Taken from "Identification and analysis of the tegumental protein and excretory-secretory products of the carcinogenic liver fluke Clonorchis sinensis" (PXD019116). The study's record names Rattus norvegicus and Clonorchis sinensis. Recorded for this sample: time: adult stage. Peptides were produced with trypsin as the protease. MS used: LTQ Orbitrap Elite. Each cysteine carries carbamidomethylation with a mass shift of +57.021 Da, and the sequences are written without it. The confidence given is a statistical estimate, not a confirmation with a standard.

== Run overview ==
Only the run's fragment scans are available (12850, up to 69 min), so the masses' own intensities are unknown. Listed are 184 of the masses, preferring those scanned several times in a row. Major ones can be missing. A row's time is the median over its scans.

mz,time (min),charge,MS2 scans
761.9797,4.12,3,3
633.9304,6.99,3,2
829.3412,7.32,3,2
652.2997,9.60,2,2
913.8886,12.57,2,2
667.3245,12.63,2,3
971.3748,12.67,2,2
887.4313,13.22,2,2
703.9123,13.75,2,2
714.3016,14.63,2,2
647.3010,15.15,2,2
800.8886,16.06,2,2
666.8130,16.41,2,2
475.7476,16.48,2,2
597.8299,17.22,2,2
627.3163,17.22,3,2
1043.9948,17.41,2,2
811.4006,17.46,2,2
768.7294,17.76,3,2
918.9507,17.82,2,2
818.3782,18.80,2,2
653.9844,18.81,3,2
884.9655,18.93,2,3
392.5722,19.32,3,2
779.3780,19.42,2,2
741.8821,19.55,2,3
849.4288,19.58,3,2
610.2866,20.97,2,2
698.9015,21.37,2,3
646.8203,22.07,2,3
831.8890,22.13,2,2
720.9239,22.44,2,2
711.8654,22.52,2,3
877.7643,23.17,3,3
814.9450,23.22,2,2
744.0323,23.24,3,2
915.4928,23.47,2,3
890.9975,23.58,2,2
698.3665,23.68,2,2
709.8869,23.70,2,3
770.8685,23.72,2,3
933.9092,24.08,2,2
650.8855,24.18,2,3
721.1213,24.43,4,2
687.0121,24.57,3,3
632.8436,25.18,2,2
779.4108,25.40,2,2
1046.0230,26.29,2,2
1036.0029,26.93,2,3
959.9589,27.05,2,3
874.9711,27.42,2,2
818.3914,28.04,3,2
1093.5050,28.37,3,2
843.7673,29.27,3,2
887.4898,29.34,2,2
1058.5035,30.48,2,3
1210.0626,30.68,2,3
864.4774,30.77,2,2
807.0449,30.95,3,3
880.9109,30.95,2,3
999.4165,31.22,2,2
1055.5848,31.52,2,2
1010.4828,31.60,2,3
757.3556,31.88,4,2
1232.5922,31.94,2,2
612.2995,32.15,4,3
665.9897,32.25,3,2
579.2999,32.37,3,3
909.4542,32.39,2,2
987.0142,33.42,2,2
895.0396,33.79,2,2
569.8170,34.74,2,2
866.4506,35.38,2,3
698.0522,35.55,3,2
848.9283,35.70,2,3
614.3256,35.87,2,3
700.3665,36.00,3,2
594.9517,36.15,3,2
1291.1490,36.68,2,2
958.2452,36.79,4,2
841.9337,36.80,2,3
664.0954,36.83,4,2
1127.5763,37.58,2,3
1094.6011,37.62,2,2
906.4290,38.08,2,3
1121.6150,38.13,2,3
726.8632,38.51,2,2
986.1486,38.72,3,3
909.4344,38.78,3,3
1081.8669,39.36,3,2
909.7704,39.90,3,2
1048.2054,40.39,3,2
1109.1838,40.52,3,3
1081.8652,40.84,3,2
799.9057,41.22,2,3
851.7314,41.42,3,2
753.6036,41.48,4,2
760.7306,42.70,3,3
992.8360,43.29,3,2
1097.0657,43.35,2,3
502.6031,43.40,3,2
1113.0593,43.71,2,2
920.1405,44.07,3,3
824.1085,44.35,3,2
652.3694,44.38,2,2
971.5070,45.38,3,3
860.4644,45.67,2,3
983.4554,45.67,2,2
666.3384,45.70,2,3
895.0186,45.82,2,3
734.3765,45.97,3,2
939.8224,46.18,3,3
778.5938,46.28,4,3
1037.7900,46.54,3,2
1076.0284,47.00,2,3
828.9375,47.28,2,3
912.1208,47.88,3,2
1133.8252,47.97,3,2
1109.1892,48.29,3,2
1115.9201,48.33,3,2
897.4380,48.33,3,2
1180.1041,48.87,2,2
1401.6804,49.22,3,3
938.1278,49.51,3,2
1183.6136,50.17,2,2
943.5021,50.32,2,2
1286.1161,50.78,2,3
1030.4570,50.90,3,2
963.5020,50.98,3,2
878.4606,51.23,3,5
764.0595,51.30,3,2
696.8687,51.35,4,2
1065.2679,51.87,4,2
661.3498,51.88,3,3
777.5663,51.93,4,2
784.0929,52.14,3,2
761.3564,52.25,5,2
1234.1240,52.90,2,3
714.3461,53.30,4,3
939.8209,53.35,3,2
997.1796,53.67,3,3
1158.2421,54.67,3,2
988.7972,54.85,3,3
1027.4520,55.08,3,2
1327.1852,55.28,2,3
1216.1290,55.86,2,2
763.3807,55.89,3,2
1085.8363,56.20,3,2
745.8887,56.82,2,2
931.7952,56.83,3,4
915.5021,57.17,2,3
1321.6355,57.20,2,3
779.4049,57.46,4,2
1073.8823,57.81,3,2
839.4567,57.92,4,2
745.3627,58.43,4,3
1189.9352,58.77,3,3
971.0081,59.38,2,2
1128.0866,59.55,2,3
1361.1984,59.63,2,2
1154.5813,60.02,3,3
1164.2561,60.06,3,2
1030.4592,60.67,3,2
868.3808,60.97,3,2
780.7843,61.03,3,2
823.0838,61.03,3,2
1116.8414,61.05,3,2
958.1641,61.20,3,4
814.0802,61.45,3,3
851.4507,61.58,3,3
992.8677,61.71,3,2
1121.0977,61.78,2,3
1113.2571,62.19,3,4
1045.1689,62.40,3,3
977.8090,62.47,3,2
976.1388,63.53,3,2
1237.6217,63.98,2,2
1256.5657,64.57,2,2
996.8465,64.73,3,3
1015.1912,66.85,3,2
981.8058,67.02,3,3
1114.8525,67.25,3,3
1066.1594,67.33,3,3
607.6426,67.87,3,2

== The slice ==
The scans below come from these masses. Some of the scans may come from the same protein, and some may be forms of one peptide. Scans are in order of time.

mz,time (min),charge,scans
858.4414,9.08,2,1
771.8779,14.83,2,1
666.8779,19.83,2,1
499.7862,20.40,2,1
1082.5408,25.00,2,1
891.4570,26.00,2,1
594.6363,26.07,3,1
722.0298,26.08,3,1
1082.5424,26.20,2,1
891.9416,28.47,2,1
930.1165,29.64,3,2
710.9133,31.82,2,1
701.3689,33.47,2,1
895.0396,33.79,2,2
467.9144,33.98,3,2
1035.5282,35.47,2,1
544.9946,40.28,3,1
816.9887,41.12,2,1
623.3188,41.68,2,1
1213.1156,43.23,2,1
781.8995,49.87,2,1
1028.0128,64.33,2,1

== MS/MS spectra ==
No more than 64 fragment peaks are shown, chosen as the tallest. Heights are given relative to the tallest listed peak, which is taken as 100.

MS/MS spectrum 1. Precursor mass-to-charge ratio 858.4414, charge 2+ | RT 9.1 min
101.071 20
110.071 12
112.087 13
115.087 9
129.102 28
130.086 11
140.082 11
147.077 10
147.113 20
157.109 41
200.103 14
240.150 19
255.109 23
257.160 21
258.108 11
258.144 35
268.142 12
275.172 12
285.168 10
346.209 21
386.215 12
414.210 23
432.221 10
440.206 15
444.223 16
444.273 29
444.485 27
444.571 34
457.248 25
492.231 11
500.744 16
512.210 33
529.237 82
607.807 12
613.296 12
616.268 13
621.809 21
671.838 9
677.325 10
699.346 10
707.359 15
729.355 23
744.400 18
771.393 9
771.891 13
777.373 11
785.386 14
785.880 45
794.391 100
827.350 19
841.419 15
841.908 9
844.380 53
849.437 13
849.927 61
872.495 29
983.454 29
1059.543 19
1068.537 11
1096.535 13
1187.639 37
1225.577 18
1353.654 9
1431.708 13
Peak assignments: 147.113 (y1), 275.172 (y2), 346.209 (y3), 872.495 (y7), 1187.639 (y10), 1431.708 (y12), 285.168 (b2), 414.210 (b3), 529.237 (b4), 616.268 (b5), 729.355 (b6), 844.380 (b7), 500.744 (b8(2+)), 621.809 (b10(2+)), 785.386 (b13(2+)), 129.102 (y1-H2O), 130.086 (y1-NH3), 257.160 (y2-H2O), 258.144 (y2-NH3), 707.359 (y12-H2O(2+)), 268.142 (b2-NH3), 512.210 (b4-NH3), 827.350 (b7-NH3), 983.454 (b8-NH3), 492.231 (b8-NH3(2+)), 1096.535 (b9-NH3), 1225.577 (b10-NH3), 613.296 (b10-NH3(2+)), 677.325 (b11-NH3(2+)), 386.215 (a3), 849.437 (prec-H2O(2+)), 849.927 (prec-NH3(2+)), 200.103 (internal-QA), 258.108 (internal-QE), 101.071 (Q immonium), 112.087 (R-NH3 immonium)
Likeliest peptide: RQEDSIDRIEQAQK, probability 0.99

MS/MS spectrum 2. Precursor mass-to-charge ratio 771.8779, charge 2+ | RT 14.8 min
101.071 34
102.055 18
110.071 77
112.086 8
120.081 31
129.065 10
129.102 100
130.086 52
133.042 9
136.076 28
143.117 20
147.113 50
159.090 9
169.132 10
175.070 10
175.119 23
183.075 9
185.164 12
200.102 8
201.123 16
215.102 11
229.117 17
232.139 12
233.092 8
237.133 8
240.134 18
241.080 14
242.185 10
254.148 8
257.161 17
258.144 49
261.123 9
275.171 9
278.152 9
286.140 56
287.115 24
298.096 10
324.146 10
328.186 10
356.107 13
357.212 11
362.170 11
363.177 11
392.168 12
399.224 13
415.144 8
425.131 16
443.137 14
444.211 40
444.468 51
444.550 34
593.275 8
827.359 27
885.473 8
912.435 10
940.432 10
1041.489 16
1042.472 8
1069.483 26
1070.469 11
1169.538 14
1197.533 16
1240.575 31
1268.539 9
Relative to scan 1, the neutral mass is about 173.13 Da lighter. Recurring here: scan 1's y1 and y2. Shifted by that mass: that scan's b3 to 241.080 (b2 here), b4 to 356.107 (b3 here), b5 to 443.137 (b4 here).
Peak assignments: 147.113 (y1), 275.171 (y2), 241.080 (b2), 356.107 (b3), 443.137 (b4), 827.359 (b7), 940.432 (b8), 1069.483 (b9), 1197.533 (b10), 129.102 (y1-H2O), 130.086 (y1-NH3), 257.161 (y2-H2O), 258.144 (y2-NH3), 425.131 (b4-H2O), 415.144 (a4), 912.435 (a8), 1169.538 (a10), 101.071 (Q immonium), 102.055 (E immonium), 112.086 (R-NH3 immonium)
Likeliest peptide: [-17.0265]-QEDSIDRIEQAQK, probability 0.99

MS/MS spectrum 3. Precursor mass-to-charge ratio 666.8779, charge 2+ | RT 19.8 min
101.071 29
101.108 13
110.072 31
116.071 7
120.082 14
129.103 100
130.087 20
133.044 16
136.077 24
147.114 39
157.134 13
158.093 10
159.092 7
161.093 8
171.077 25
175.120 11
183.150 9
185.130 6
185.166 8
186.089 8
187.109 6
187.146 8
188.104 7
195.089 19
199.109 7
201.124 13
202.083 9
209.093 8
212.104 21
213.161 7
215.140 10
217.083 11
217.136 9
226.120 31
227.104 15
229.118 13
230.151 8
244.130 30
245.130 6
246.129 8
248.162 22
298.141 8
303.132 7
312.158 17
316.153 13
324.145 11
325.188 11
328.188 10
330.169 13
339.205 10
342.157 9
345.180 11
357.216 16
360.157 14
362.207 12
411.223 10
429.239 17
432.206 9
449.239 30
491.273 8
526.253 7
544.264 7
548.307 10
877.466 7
Peak assignments: 147.114 (y1), 248.162 (y2), 362.207 (y3), 449.239 (y4), 548.307 (y5), 877.466 (y8), 244.130 (b2), 357.216 (b3), 129.103 (y1-H2O), 130.087 (y1-NH3), 230.151 (y2-H2O), 345.180 (y3-NH3), 432.206 (y4-NH3), 226.120 (b2-H2O), 227.104 (b2-NH3), 339.205 (b3-H2O), 101.108 (a1), 298.141 (internal-VDT-H2O), 303.132 (internal-SNT), 312.158 (internal-DTL-H2O), 316.153 (internal-VDT), 328.188 (internal-DLV), 330.169 (internal-DTL), 429.239 (internal-LVDT)
Likeliest peptide: KDLVDTLVSNTK, probability 0.99

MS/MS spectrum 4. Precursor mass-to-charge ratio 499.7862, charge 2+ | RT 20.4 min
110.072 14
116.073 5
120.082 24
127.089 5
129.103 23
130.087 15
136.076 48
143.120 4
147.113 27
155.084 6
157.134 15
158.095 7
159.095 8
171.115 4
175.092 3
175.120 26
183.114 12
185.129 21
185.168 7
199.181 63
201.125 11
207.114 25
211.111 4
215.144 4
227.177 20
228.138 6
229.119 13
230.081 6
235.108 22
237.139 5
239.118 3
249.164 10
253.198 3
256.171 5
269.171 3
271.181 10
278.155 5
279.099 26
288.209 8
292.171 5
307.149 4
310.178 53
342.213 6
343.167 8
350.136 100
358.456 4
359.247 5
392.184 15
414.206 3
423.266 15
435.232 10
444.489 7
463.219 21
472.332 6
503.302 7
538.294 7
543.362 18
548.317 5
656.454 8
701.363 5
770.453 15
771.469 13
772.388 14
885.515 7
Peak assignments: 147.113 (y1), 310.178 (y2), 423.266 (y3), 538.294 (y4), 701.363 (y5), 772.388 (y6), 227.177 (b2), 129.103 (y1-H2O), 130.087 (y1-NH3), 292.171 (y2-H2O), 199.181 (a2), 350.136 (internal-AYD), 392.184 (internal-YDL), 463.219 (internal-LAYD), 136.076 (Y immonium)
Likeliest peptide: ILAYDLYK, probability 0.99

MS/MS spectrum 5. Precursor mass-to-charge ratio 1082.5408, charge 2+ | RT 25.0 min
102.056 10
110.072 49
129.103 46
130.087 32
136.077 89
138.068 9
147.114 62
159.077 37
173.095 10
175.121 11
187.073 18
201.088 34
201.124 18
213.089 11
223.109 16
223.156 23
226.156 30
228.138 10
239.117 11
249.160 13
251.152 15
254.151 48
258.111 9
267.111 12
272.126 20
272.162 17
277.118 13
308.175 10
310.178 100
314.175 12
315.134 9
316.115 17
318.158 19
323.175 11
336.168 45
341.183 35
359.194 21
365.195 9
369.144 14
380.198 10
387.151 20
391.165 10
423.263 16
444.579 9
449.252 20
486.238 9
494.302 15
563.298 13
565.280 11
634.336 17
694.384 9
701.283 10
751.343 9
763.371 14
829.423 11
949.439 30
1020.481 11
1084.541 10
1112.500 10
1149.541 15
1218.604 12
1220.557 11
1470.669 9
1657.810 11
Peak assignments: 147.114 (y1), 310.178 (y2), 423.263 (y3), 494.302 (y4), 694.384 (y6), 159.077 (b2), 272.162 (b3), 359.194 (b4), 1084.541 (b10), 129.103 (y1-H2O), 130.087 (y1-NH3), 254.151 (b3-H2O), 341.183 (b4-H2O), 173.095 (internal-AE-CO), 187.073 (internal-AD), 201.088 (internal-AE), 201.124 (internal-LS), 223.156 (internal-HI-CO), 239.117 (internal-TH), 251.152 (internal-HI), 258.111 (internal-ADA), 272.126 (internal-AEA), 314.175 (internal-EAL), 315.134 (internal-NAE), 316.115 (internal-EAD), 318.158 (internal-PTH-H2O), 336.168 (internal-PTH), 365.195 (internal-HIN), 387.151 (internal-AEAD), 449.252 (internal-PTHI), 563.298 (internal-PTHIN), 634.336 (internal-PTHINA), 102.056 (E immonium), 110.072 (H immonium), 136.077 (Y immonium)
Likeliest peptide: GTLSYPTHINAEADAEALYK, probability 0.90

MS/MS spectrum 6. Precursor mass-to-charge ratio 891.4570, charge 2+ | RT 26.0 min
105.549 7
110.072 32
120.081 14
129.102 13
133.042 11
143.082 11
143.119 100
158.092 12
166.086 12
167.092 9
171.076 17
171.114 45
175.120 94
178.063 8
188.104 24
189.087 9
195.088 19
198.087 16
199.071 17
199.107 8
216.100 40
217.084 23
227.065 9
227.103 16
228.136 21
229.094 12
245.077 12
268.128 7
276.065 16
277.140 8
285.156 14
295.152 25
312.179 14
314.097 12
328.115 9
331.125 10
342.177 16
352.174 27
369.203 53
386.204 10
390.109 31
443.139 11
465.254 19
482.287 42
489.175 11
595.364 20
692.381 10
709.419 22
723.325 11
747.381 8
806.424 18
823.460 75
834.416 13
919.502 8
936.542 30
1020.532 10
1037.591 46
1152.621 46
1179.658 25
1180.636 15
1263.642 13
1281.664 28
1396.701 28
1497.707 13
Peak assignments: 175.120 (y1), 312.179 (y2), 369.203 (y3), 482.287 (y4), 595.364 (y5), 709.419 (y6), 823.460 (y7), 936.542 (y8), 1037.591 (y9), 1152.621 (y10), 1281.664 (y11), 1396.701 (y12), 171.114 (b2), 285.156 (b3), 386.204 (b4), 158.092 (y1-NH3), 295.152 (y2-NH3), 352.174 (y3-NH3), 465.254 (y4-NH3), 692.381 (y6-NH3), 806.424 (y7-NH3), 919.502 (y8-NH3), 1263.642 (y11-H2O), 268.128 (b3-NH3), 143.119 (a2), 167.092 (internal-GH-CO), 188.104 (internal-NT-CO), 189.087 (internal-TD-CO), 195.088 (internal-GH), 198.087 (internal-NT-H2O), 199.071 (internal-TD-H2O), 216.100 (internal-NT), 217.084 (internal-TD), 227.065 (internal-DE-H2O), 228.136 (internal-LN), 229.094 (internal-NN), 245.077 (internal-DE), 331.125 (internal-NTD), 342.177 (internal-INN), 110.072 (H immonium)
Likeliest peptide: GLNTDEDTINNILGHR, probability 0.99

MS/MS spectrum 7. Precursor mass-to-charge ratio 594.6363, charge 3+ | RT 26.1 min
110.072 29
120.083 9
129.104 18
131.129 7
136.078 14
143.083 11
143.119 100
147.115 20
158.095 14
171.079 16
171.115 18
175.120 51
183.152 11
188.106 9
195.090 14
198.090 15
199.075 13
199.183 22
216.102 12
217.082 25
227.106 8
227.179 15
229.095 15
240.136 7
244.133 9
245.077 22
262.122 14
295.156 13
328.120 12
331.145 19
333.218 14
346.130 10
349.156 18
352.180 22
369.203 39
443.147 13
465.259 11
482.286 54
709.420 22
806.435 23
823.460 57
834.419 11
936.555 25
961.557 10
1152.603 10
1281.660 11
The same neutral mass as scan 6, in a different charge state and at about the same time. Recurring here: that scan's y1, y3, y4, y6, y7, y8, y10 and y11.
Peak assignments: 175.120 (y1), 369.203 (y3), 482.286 (y4), 709.420 (y6), 823.460 (y7), 936.555 (y8), 1152.603 (y10), 1281.660 (y11), 171.115 (b2), 158.095 (y1-NH3), 295.156 (y2-NH3), 352.180 (y3-NH3), 465.259 (y4-NH3), 806.435 (y7-NH3), 143.119 (a2), 188.106 (internal-NT-CO), 195.090 (internal-GH), 198.090 (internal-NT-H2O), 199.075 (internal-TD-H2O), 199.183 (internal-IL-CO), 216.102 (internal-NT), 217.082 (internal-TD), 227.179 (internal-IL), 229.095 (internal-NN), 245.077 (internal-DE), 346.130 (internal-TDE), 110.072 (H immonium)
Likeliest peptide: GLNTDEDTINNILGHR, probability 0.99

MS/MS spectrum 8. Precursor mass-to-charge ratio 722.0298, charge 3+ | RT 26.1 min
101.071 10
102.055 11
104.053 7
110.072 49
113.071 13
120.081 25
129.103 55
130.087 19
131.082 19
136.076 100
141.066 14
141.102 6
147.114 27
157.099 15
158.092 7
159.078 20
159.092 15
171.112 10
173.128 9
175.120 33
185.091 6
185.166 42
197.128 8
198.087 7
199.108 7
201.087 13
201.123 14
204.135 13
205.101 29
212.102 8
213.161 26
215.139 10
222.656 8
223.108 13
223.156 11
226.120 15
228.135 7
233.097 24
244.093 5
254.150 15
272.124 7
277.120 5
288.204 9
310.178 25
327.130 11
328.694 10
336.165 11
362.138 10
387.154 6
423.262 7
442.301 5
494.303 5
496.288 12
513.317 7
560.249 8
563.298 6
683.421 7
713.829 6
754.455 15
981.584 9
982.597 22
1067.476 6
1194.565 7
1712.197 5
Same neutral mass as scan 5, in a different charge state. The peaks in common include scan 5's b2, y1, y2, y3 and y4.
Peak assignments: 147.114 (y1), 310.178 (y2), 423.262 (y3), 494.303 (y4), 1194.565 (y11), 159.078 (b2), 129.103 (y1-H2O), 130.087 (y1-NH3), 141.066 (b2-H2O), 254.150 (b3-H2O), 131.082 (a2), 272.124 (internal-AEA), 336.165 (internal-PTH), 387.154 (internal-AEAD), 563.298 (internal-PTHIN), 102.055 (E immonium), 110.072 (H immonium), 136.076 (Y immonium)
Likeliest peptide: GTLSYPTHINAEADAEALYK, probability 0.90

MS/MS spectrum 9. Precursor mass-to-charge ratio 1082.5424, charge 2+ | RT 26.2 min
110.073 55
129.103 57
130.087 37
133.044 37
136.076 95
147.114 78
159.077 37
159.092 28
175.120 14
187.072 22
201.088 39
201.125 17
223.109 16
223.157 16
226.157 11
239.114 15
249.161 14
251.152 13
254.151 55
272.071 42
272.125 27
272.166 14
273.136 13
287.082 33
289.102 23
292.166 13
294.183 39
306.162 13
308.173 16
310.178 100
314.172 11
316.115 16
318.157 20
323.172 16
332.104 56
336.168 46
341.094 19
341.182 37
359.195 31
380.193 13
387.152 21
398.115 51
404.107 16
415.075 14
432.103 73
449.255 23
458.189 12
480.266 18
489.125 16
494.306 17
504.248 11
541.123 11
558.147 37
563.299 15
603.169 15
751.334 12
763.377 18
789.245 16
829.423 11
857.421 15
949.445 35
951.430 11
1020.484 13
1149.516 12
Same neutral mass as scan 8, at another charge and at about the same time. Shared peaks include that scan's b2, y1, y2 and y4.
Peak assignments: 147.114 (y1), 310.178 (y2), 494.306 (y4), 159.077 (b2), 359.195 (b4), 857.421 (b8), 129.103 (y1-H2O), 130.087 (y1-NH3), 292.166 (y2-H2O), 254.151 (b3-H2O), 341.182 (b4-H2O), 504.248 (b5-H2O), 829.423 (a8), 272.125 (internal-AEA), 314.172 (internal-EAL), 316.115 (internal-EAD), 318.157 (internal-PTH-H2O), 336.168 (internal-PTH), 387.152 (internal-AEAD), 449.255 (internal-PTHI), 563.299 (internal-PTHIN), 110.073 (H immonium), 136.076 (Y immonium)
Likeliest peptide: GTLSYPTHINAEADAEALYK, probability 0.90

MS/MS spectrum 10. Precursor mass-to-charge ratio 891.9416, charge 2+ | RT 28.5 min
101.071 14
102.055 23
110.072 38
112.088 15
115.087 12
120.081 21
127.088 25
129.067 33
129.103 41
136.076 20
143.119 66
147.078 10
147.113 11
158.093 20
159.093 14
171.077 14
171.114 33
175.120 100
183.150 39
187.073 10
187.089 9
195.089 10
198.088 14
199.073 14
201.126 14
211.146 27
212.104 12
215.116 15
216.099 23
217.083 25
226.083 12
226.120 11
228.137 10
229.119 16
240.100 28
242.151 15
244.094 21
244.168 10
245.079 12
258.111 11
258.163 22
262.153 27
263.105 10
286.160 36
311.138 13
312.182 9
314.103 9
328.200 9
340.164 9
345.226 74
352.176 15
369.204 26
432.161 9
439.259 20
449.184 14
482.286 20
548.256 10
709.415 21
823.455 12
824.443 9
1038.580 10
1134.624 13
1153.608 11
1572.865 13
Against scan 6, the neutral mass is about 0.97 Da heavier. The peaks in common include that scan's b2, y1, y2, y3, y4 and y6. Shifted by that mass: that scan's y7 to 824.443, y9 to 1038.580, y10 to 1153.608.
Peak assignments: 175.120 (y1), 312.182 (y2), 369.204 (y3), 482.286 (y4), 709.415 (y6), 824.443 (y7), 1038.580 (y9), 1153.608 (y10), 171.114 (b2), 158.093 (y1-NH3), 352.176 (y3-NH3), 143.119 (a2), 102.055 (E immonium), 110.072 (H immonium), 112.088 (R-NH3 immonium)
Likeliest peptide: GLNTDEDTIN[+0.9840]NILGHR, probability 0.95

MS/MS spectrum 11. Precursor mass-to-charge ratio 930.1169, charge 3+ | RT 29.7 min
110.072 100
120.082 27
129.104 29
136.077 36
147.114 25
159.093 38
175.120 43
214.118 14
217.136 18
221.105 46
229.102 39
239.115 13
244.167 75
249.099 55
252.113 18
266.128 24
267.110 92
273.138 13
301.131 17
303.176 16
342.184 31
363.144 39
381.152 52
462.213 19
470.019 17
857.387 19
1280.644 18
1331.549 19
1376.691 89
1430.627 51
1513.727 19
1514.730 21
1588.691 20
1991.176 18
Peak assignments: 175.120 (y1), 303.176 (y2), 1376.691 (y11), 1513.727 (y12), 267.110 (b2), 381.152 (b3), 249.099 (b2-H2O), 363.144 (b3-H2O), 462.213 (b4-H2O), 239.115 (a2), 214.118 (internal-NV), 229.102 (internal-PM), 252.113 (internal-HN), 273.138 (internal-YH-CO), 301.131 (internal-YH), 342.184 (internal-PML), 110.072 (H immonium), 120.082 (F immonium), 136.077 (Y immonium), 1514.730 (y12 13C)
Likeliest peptide: EHNVQYPMLYHPTNNLFNCIQR, probability 0.90

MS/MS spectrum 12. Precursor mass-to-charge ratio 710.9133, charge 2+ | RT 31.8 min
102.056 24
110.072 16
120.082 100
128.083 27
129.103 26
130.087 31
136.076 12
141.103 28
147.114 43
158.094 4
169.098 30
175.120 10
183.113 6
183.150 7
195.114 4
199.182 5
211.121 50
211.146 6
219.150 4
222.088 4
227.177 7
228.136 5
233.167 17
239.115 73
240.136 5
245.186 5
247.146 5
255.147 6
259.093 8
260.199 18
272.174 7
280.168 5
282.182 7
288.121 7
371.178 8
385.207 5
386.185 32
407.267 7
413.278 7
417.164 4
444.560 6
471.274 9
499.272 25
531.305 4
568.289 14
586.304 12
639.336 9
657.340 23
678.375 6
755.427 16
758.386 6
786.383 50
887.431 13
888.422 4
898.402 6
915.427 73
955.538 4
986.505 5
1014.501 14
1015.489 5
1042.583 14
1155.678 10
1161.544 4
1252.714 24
Peak assignments: 175.120 (y1), 272.174 (y2), 755.427 (y6), 955.538 (y8), 1042.583 (y9), 1252.714 (y11), 169.098 (b2), 158.094 (y1-NH3), 255.147 (y2-NH3), 141.103 (a2)
Likeliest peptide: APPLSSLPICIPR, probability 0.90

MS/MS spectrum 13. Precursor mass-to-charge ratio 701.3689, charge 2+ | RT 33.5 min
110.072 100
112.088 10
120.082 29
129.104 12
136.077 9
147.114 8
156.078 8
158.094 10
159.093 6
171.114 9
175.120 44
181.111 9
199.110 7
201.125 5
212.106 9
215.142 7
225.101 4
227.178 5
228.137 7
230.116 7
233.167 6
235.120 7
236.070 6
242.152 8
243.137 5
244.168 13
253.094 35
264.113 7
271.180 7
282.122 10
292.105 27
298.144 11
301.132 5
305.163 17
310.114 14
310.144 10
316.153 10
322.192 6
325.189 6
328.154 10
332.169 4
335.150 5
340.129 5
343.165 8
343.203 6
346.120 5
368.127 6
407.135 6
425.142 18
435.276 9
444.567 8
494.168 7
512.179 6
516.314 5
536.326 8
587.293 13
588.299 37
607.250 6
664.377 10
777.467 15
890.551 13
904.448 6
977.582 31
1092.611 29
Peak assignments: 175.120 (y1), 322.192 (y2), 435.276 (y3), 536.326 (y4), 664.377 (y5), 777.467 (y6), 890.551 (y7), 977.582 (y8), 1092.611 (y9), 310.114 (b3), 425.142 (b4), 512.179 (b5), 158.094 (y1-NH3), 305.163 (y2-NH3), 292.105 (b3-H2O), 407.135 (b4-H2O), 494.168 (b5-H2O), 607.250 (b6-H2O), 282.122 (a3), 201.125 (internal-SL), 212.106 (internal-QT-H2O), 215.142 (internal-TL), 225.101 (internal-DH-CO), 227.178 (internal-LL), 230.116 (internal-QT), 242.152 (internal-LQ), 253.094 (internal-DH), 298.144 (internal-DSL-H2O), 316.153 (internal-DSL), 340.129 (internal-HDS), 110.072 (H immonium), 112.088 (R-NH3 immonium), 120.082 (F immonium)
Likeliest peptide: GDHDSLLQTLFR, probability 0.99

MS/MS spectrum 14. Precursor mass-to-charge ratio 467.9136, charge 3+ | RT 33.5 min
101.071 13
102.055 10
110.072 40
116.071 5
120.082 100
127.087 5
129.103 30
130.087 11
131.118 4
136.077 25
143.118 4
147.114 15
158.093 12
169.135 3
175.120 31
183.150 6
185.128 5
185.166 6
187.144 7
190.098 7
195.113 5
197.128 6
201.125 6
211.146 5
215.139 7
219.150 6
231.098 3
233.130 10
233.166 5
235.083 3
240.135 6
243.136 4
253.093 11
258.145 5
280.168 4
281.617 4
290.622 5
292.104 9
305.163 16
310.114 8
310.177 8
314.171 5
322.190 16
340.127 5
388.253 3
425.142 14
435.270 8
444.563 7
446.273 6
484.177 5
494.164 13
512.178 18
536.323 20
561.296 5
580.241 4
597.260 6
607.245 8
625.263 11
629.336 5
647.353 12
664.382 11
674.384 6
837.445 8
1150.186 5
Same neutral mass as scan 13, in a different charge state and at about the same time. Recurring here: scan 13's b3, b4, b5, y1, y2, y3, y4 and y5.
Peak assignments: 175.120 (y1), 322.190 (y2), 435.270 (y3), 536.323 (y4), 664.382 (y5), 310.114 (b3), 425.142 (b4), 512.178 (b5), 625.263 (b6), 158.093 (y1-NH3), 305.163 (y2-NH3), 647.353 (y5-NH3), 292.104 (b3-H2O), 494.164 (b5-H2O), 607.245 (b6-H2O), 187.144 (internal-TL-CO), 197.128 (internal-TL-H2O), 201.125 (internal-SL), 215.139 (internal-TL), 253.093 (internal-DH), 340.127 (internal-HDS), 101.071 (Q immonium), 110.072 (H immonium), 120.082 (F immonium)
Likeliest peptide: GDHDSLLQTLFR, probability 0.99

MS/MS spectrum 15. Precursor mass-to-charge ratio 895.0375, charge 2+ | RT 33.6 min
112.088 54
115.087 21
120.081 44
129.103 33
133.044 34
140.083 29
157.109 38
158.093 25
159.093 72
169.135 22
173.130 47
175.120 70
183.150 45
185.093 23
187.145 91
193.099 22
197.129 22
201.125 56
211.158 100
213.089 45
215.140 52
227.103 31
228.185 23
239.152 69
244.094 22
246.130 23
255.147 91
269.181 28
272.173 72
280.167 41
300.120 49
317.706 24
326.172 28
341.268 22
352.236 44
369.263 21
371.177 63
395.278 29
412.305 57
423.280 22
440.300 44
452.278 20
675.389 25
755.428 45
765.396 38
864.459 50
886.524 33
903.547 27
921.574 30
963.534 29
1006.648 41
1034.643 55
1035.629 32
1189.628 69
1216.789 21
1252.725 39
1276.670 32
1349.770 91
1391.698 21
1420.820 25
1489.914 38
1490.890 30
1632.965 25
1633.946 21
Relative to scan 12, the neutral mass is about 368.25 Da heavier. The peaks in common include scan 12's y1, y2, y6 and y11.
Peak assignments: 175.120 (y1), 272.173 (y2), 755.428 (y6), 1252.725 (y11), 1349.770 (y12), 675.389 (y12(2+)), 1420.820 (y13), 1632.965 (y15), 369.263 (b3), 440.300 (b4), 1034.643 (b10), 157.109 (y1-H2O), 158.093 (y1-NH3), 255.147 (y2-NH3), 239.152 (b2-NH3), 352.236 (b3-NH3), 903.547 (b9-H2O), 452.278 (b9-H2O(2+)), 228.185 (a2), 341.268 (a3), 412.305 (a4), 1006.648 (a10), 886.524 (prec-NH3(2+)), 371.177 (internal-PIC), 112.088 (R-NH3 immonium), 133.044 (C(cam) immonium)
Likeliest peptide: RVLAPPLSSLPICIPR, probability 0.90

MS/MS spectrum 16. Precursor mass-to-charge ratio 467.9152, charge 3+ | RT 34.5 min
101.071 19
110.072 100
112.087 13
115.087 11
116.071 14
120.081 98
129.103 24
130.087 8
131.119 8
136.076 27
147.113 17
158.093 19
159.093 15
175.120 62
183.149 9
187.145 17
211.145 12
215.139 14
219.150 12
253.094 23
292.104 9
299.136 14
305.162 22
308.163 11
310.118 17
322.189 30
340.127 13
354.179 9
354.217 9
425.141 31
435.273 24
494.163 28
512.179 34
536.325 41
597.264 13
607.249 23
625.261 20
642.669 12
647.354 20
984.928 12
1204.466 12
Same neutral mass as scan 13, at another charge. Recurring here: scan 13's b3, b4, b5, y1, y2, y3 and y4.
Peak assignments: 175.120 (y1), 322.189 (y2), 435.273 (y3), 536.325 (y4), 310.118 (b3), 425.141 (b4), 512.179 (b5), 625.261 (b6), 158.093 (y1-NH3), 305.162 (y2-NH3), 647.354 (y5-NH3), 292.104 (b3-H2O), 494.163 (b5-H2O), 607.249 (b6-H2O), 597.264 (a6), 187.145 (internal-TL-CO), 215.139 (internal-TL), 253.094 (internal-DH), 340.127 (internal-HDS), 101.071 (Q immonium), 110.072 (H immonium), 112.087 (R-NH3 immonium), 120.081 (F immonium)
Likeliest peptide: GDHDSLLQTLFR, probability 0.99

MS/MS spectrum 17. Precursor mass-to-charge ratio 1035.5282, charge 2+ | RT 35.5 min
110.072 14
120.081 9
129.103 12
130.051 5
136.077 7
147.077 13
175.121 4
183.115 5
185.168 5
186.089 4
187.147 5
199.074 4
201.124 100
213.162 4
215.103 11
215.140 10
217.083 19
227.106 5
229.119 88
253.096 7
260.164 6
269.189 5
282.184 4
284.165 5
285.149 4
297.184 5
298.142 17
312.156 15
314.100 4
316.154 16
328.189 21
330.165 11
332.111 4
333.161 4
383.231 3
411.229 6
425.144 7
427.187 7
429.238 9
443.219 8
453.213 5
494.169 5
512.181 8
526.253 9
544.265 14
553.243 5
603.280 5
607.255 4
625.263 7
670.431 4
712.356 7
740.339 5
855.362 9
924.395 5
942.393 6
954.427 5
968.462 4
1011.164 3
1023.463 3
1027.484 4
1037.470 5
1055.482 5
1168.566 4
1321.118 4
Peak assignments: 147.077 (y1), 260.164 (y2), 229.119 (b2), 328.189 (b3), 443.219 (b4), 544.265 (b5), 130.051 (y1-NH3), 526.253 (b5-H2O), 201.124 (a2), 187.147 (internal-TL-CO), 199.074 (internal-DT-H2O), 213.162 (internal-LV), 215.103 (internal-VD), 215.140 (internal-TL), 217.083 (internal-DT), 253.096 (internal-DH), 298.142 (internal-VDT-H2O), 316.154 (internal-VDT), 425.144 (internal-GDHD), 429.238 (internal-LVDT), 453.213 (internal-HDSL), 110.072 (H immonium)
Likeliest peptide: DLVDTLVSNTKGDHDSLLQ, probability 0.75; alternatively something else, probability 0.25

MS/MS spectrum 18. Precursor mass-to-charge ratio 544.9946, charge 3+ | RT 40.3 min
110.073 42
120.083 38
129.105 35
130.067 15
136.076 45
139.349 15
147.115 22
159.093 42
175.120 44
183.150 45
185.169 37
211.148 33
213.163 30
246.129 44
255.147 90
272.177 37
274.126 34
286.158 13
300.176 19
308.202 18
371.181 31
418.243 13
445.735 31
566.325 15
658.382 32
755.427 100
Against scan 15, the neutral mass is about 156.10 Da lighter. Shared peaks include that scan's y1, y2 and y6. Shifted by that mass: scan 15's b3 to 213.163 (b2 here).
Peak assignments: 175.120 (y1), 272.177 (y2), 658.382 (y5), 755.427 (y6), 213.163 (b2), 255.147 (y2-NH3), 185.169 (a2), 308.202 (internal-PPL), 371.181 (internal-PIC)
Likeliest peptide: VLAPPLSSLPICIPR, probability 0.90

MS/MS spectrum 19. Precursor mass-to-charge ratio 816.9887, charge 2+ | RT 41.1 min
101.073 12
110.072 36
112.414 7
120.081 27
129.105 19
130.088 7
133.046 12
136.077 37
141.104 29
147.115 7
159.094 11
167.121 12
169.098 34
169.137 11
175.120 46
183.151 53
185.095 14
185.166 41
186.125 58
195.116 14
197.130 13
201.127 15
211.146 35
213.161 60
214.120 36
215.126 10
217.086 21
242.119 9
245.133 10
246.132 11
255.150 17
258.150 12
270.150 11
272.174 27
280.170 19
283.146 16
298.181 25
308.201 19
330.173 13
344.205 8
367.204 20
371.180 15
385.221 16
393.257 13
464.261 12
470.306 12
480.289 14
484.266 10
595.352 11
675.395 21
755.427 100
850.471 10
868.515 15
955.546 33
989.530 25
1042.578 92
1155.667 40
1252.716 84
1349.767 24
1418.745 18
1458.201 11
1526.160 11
The same neutral mass as scan 18, at another charge. Shared peaks include scan 18's b2, y1, y2 and y6.
Peak assignments: 175.120 (y1), 272.174 (y2), 755.427 (y6), 868.515 (y7), 955.546 (y8), 1042.578 (y9), 1155.667 (y10), 1252.716 (y11), 1349.767 (y12), 675.395 (y12(2+)), 213.161 (b2), 255.150 (y2-NH3), 185.166 (a2), 298.181 (internal-PLS), 308.201 (internal-PPL), 371.180 (internal-PIC), 595.352 (internal-PPLSSL)
Likeliest peptide: VLAPPLSSLPICIPR, probability 0.99

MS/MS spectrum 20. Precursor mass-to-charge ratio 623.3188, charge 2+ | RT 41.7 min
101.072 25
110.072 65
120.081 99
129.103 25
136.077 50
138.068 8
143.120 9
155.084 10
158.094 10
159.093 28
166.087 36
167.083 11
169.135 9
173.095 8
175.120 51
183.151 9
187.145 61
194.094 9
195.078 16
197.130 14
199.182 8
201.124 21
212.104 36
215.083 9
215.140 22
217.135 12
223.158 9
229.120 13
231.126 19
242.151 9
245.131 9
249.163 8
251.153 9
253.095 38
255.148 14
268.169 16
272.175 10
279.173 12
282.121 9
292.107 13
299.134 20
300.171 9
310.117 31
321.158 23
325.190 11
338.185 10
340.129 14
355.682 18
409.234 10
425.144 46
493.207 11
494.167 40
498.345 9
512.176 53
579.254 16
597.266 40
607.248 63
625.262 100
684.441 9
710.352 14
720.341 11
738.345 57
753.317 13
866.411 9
Relative to scan 14, this peptide measures about 156.10 Da lighter. Recurring here: scan 14's b3, b4, b5 and b6. Moved by the same mass: scan 14's y3 to 279.173 (y2 here).
Peak assignments: 166.087 (y1), 279.173 (y2), 310.117 (b3), 425.144 (b4), 512.176 (b5), 625.262 (b6), 738.345 (b7), 866.411 (b8), 292.107 (b3-H2O), 494.167 (b5-H2O), 607.248 (b6-H2O), 720.341 (b7-H2O), 282.121 (a3), 597.266 (a6), 710.352 (a7), 187.145 (internal-TL-CO), 197.130 (internal-TL-H2O), 201.124 (internal-SL), 215.140 (internal-TL), 242.151 (internal-LQ), 253.095 (internal-DH), 340.129 (internal-HDS), 101.072 (Q immonium), 110.072 (H immonium), 120.081 (F immonium)
Likeliest peptide: GDHDSLLQTLF, probability 0.99

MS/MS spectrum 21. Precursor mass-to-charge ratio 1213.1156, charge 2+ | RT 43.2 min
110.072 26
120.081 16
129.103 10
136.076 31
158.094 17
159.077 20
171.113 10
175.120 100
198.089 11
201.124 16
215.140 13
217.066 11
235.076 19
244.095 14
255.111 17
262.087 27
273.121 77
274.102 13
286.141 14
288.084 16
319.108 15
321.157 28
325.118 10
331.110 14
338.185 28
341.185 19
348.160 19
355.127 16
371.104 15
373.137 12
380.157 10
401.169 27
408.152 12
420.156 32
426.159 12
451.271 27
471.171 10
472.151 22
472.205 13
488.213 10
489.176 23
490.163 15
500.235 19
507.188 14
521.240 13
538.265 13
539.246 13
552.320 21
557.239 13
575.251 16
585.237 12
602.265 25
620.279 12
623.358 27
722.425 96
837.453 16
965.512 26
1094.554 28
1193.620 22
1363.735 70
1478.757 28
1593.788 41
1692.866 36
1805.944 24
Peak assignments: 175.120 (y1), 338.185 (y2), 451.271 (y3), 552.320 (y4), 623.358 (y5), 722.425 (y6), 837.453 (y7), 965.512 (y8), 1094.554 (y9), 1193.620 (y10), 1363.735 (y12), 1478.757 (y13), 1593.788 (y14), 1692.866 (y15), 1805.944 (y16), 159.077 (b2), 273.121 (b3), 420.156 (b4), 507.188 (b5), 620.279 (b6), 158.094 (y1-NH3), 321.157 (y2-NH3), 255.111 (b3-H2O), 489.176 (b5-H2O), 490.163 (b5-NH3), 602.265 (b6-H2O), 171.113 (internal-GL), 201.124 (internal-SL), 215.140 (internal-TL), 217.066 (internal-M[+15.9949]S-H2O), 235.076 (internal-M[+15.9949]S), 244.095 (internal-QD), 262.087 (internal-NM[+15.9949]), 286.141 (internal-DGL), 288.084 (internal-DDG), 319.108 (internal-GNM[+15.9949]), 348.160 (internal-M[+15.9949]SL), 355.127 (internal-EQD-H2O), 373.137 (internal-EQD), 401.169 (internal-DDGL), 472.205 (internal-VEQD), 136.076 (Y immonium)
Likeliest peptide: TGNM[+15.9949]SLLVDDGLVEQDVATLYR, probability 0.99

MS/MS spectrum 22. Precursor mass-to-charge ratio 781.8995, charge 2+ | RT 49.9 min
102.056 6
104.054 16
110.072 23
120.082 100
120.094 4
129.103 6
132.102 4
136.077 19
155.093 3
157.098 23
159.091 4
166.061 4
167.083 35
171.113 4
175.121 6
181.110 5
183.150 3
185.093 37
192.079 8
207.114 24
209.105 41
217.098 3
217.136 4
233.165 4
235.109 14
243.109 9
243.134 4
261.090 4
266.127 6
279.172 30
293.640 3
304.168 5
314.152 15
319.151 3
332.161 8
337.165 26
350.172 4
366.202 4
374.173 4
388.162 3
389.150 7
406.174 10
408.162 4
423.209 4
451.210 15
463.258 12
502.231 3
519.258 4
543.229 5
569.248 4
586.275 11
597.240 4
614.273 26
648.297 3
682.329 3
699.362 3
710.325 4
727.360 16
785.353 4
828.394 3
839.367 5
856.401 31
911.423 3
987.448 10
Peak assignments: 132.102 (y1), 279.172 (y2), 366.202 (y3), 463.258 (y4), 209.105 (b2), 337.165 (b3), 451.210 (b4), 614.273 (b5), 727.360 (b6), 856.401 (b7), 987.448 (b8), 319.151 (b3-H2O), 597.240 (b5-NH3), 710.325 (b6-NH3), 839.367 (b7-NH3), 181.110 (a2), 586.275 (a5), 699.362 (a6), 157.098 (internal-PS-CO), 167.083 (internal-PS-H2O), 185.093 (internal-PS), 207.114 (internal-SF-CO), 217.098 (internal-SF-H2O), 235.109 (internal-SF), 243.109 (internal-QN), 243.134 (internal-LE), 266.127 (internal-HQ), 314.152 (internal-PSF-H2O), 332.161 (internal-PSF), 406.174 (internal-QNY), 519.258 (internal-QNYL), 102.056 (E immonium), 104.054 (M immonium), 110.072 (H immonium), 120.082 (F immonium), 136.077 (Y immonium)
Likeliest peptide: AHQNYLEMLPSFL, probability 0.99

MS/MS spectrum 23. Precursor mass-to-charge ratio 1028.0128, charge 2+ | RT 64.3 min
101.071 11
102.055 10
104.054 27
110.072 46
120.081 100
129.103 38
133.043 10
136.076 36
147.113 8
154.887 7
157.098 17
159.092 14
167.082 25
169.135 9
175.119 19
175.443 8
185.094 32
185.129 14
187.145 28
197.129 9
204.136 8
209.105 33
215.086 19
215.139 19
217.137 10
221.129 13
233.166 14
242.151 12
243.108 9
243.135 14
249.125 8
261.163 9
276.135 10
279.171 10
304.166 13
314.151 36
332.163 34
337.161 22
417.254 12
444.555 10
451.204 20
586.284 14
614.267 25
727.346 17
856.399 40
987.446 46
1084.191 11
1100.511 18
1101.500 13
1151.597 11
Against scan 22, this peptide measures about 492.23 Da heavier. Recurring here: that scan's b2, b3, b4, b5, b6, b7 and b8.
Peak assignments: 279.171 (y2), 209.105 (b2), 337.161 (b3), 451.204 (b4), 614.267 (b5), 727.346 (b6), 856.399 (b7), 987.446 (b8), 1100.511 (b9), 157.098 (internal-PS-CO), 167.082 (internal-PS-H2O), 185.094 (internal-PS), 187.145 (internal-TL-CO), 197.129 (internal-TL-H2O), 215.139 (internal-TL), 243.108 (internal-QN), 243.135 (internal-LE), 314.151 (internal-PSF-H2O), 332.163 (internal-PSF), 101.071 (Q immonium), 102.055 (E immonium), 104.054 (M immonium), 110.072 (H immonium), 120.081 (F immonium), 136.076 (Y immonium)
Likeliest peptide: AHQNYLEMLPSFLMTLF, probability 0.99

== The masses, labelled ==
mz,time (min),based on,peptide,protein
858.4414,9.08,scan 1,RQEDSIDRIEQAQK,Annexin A7 (H2KPM6)
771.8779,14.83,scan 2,[-17.0265]-QEDSIDRIEQAQK,Annexin A7 (H2KPM6)
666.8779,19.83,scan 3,KDLVDTLVSNTK,Annexin A7 (H2KPM6)
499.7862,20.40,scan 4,ILAYDLYK,Annexin A7 (H2KPM6)
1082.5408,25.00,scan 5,GTLSYPTHINAEADAEALYK,Annexin A7 (H2KPM6)
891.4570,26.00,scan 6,GLNTDEDTINNILGHR,Annexin A7 (H2KPM6)
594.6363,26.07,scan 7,GLNTDEDTINNILGHR,Annexin A7 (H2KPM6)
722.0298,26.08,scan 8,GTLSYPTHINAEADAEALYK,Annexin A7 (H2KPM6)
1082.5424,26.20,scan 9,GTLSYPTHINAEADAEALYK,Annexin A7 (H2KPM6)
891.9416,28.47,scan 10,GLNTDEDTIN[+0.9840]NILGHR,Annexin A7 (H2KPM6)
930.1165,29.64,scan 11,EHNVQYPMLYHPTNNLFNCIQR,mGST
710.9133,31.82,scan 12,APPLSSLPICIPR,mGST
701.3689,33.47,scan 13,GDHDSLLQTLFR,Annexin A7 (H2KPM6)
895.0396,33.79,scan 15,RVLAPPLSSLPICIPR,mGST
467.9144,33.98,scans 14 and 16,GDHDSLLQTLFR,Annexin A7 (H2KPM6)
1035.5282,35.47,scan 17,DLVDTLVSNTKGDHDSLLQ (uncertain),"Annexin A7 (H2KPM6), if the peptide is right"
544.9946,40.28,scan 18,VLAPPLSSLPICIPR,mGST
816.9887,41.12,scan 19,VLAPPLSSLPICIPR,mGST
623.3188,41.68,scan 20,GDHDSLLQTLF,Annexin A7 (H2KPM6)
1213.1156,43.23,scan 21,TGNM[+15.9949]SLLVDDGLVEQDVATLYR,Annexin A7 (H2KPM6)
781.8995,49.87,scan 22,AHQNYLEMLPSFL,mGST
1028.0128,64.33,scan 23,AHQNYLEMLPSFLMTLF,mGST

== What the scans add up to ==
- Scans 1, 2, 3, 4, 5, 6, 7, 8, 9, 10, 13, 14, 16, 20 and 21: 9 peptides of Annexin A7 (CLF_102249, H2KPM6). These scans cover residues 5-24, 28-43, 61-84, 89-96 and 168-203 of its 342 residues. Scan 17 may belong here too.
- Scans 11, 12, 15, 18, 19, 22 and 23: 6 peptides of Glutathione S-transferase 3, mitochondrial (mGST, B8K276). These scans cover residues 5-20 and 49-87 of its 161 residues.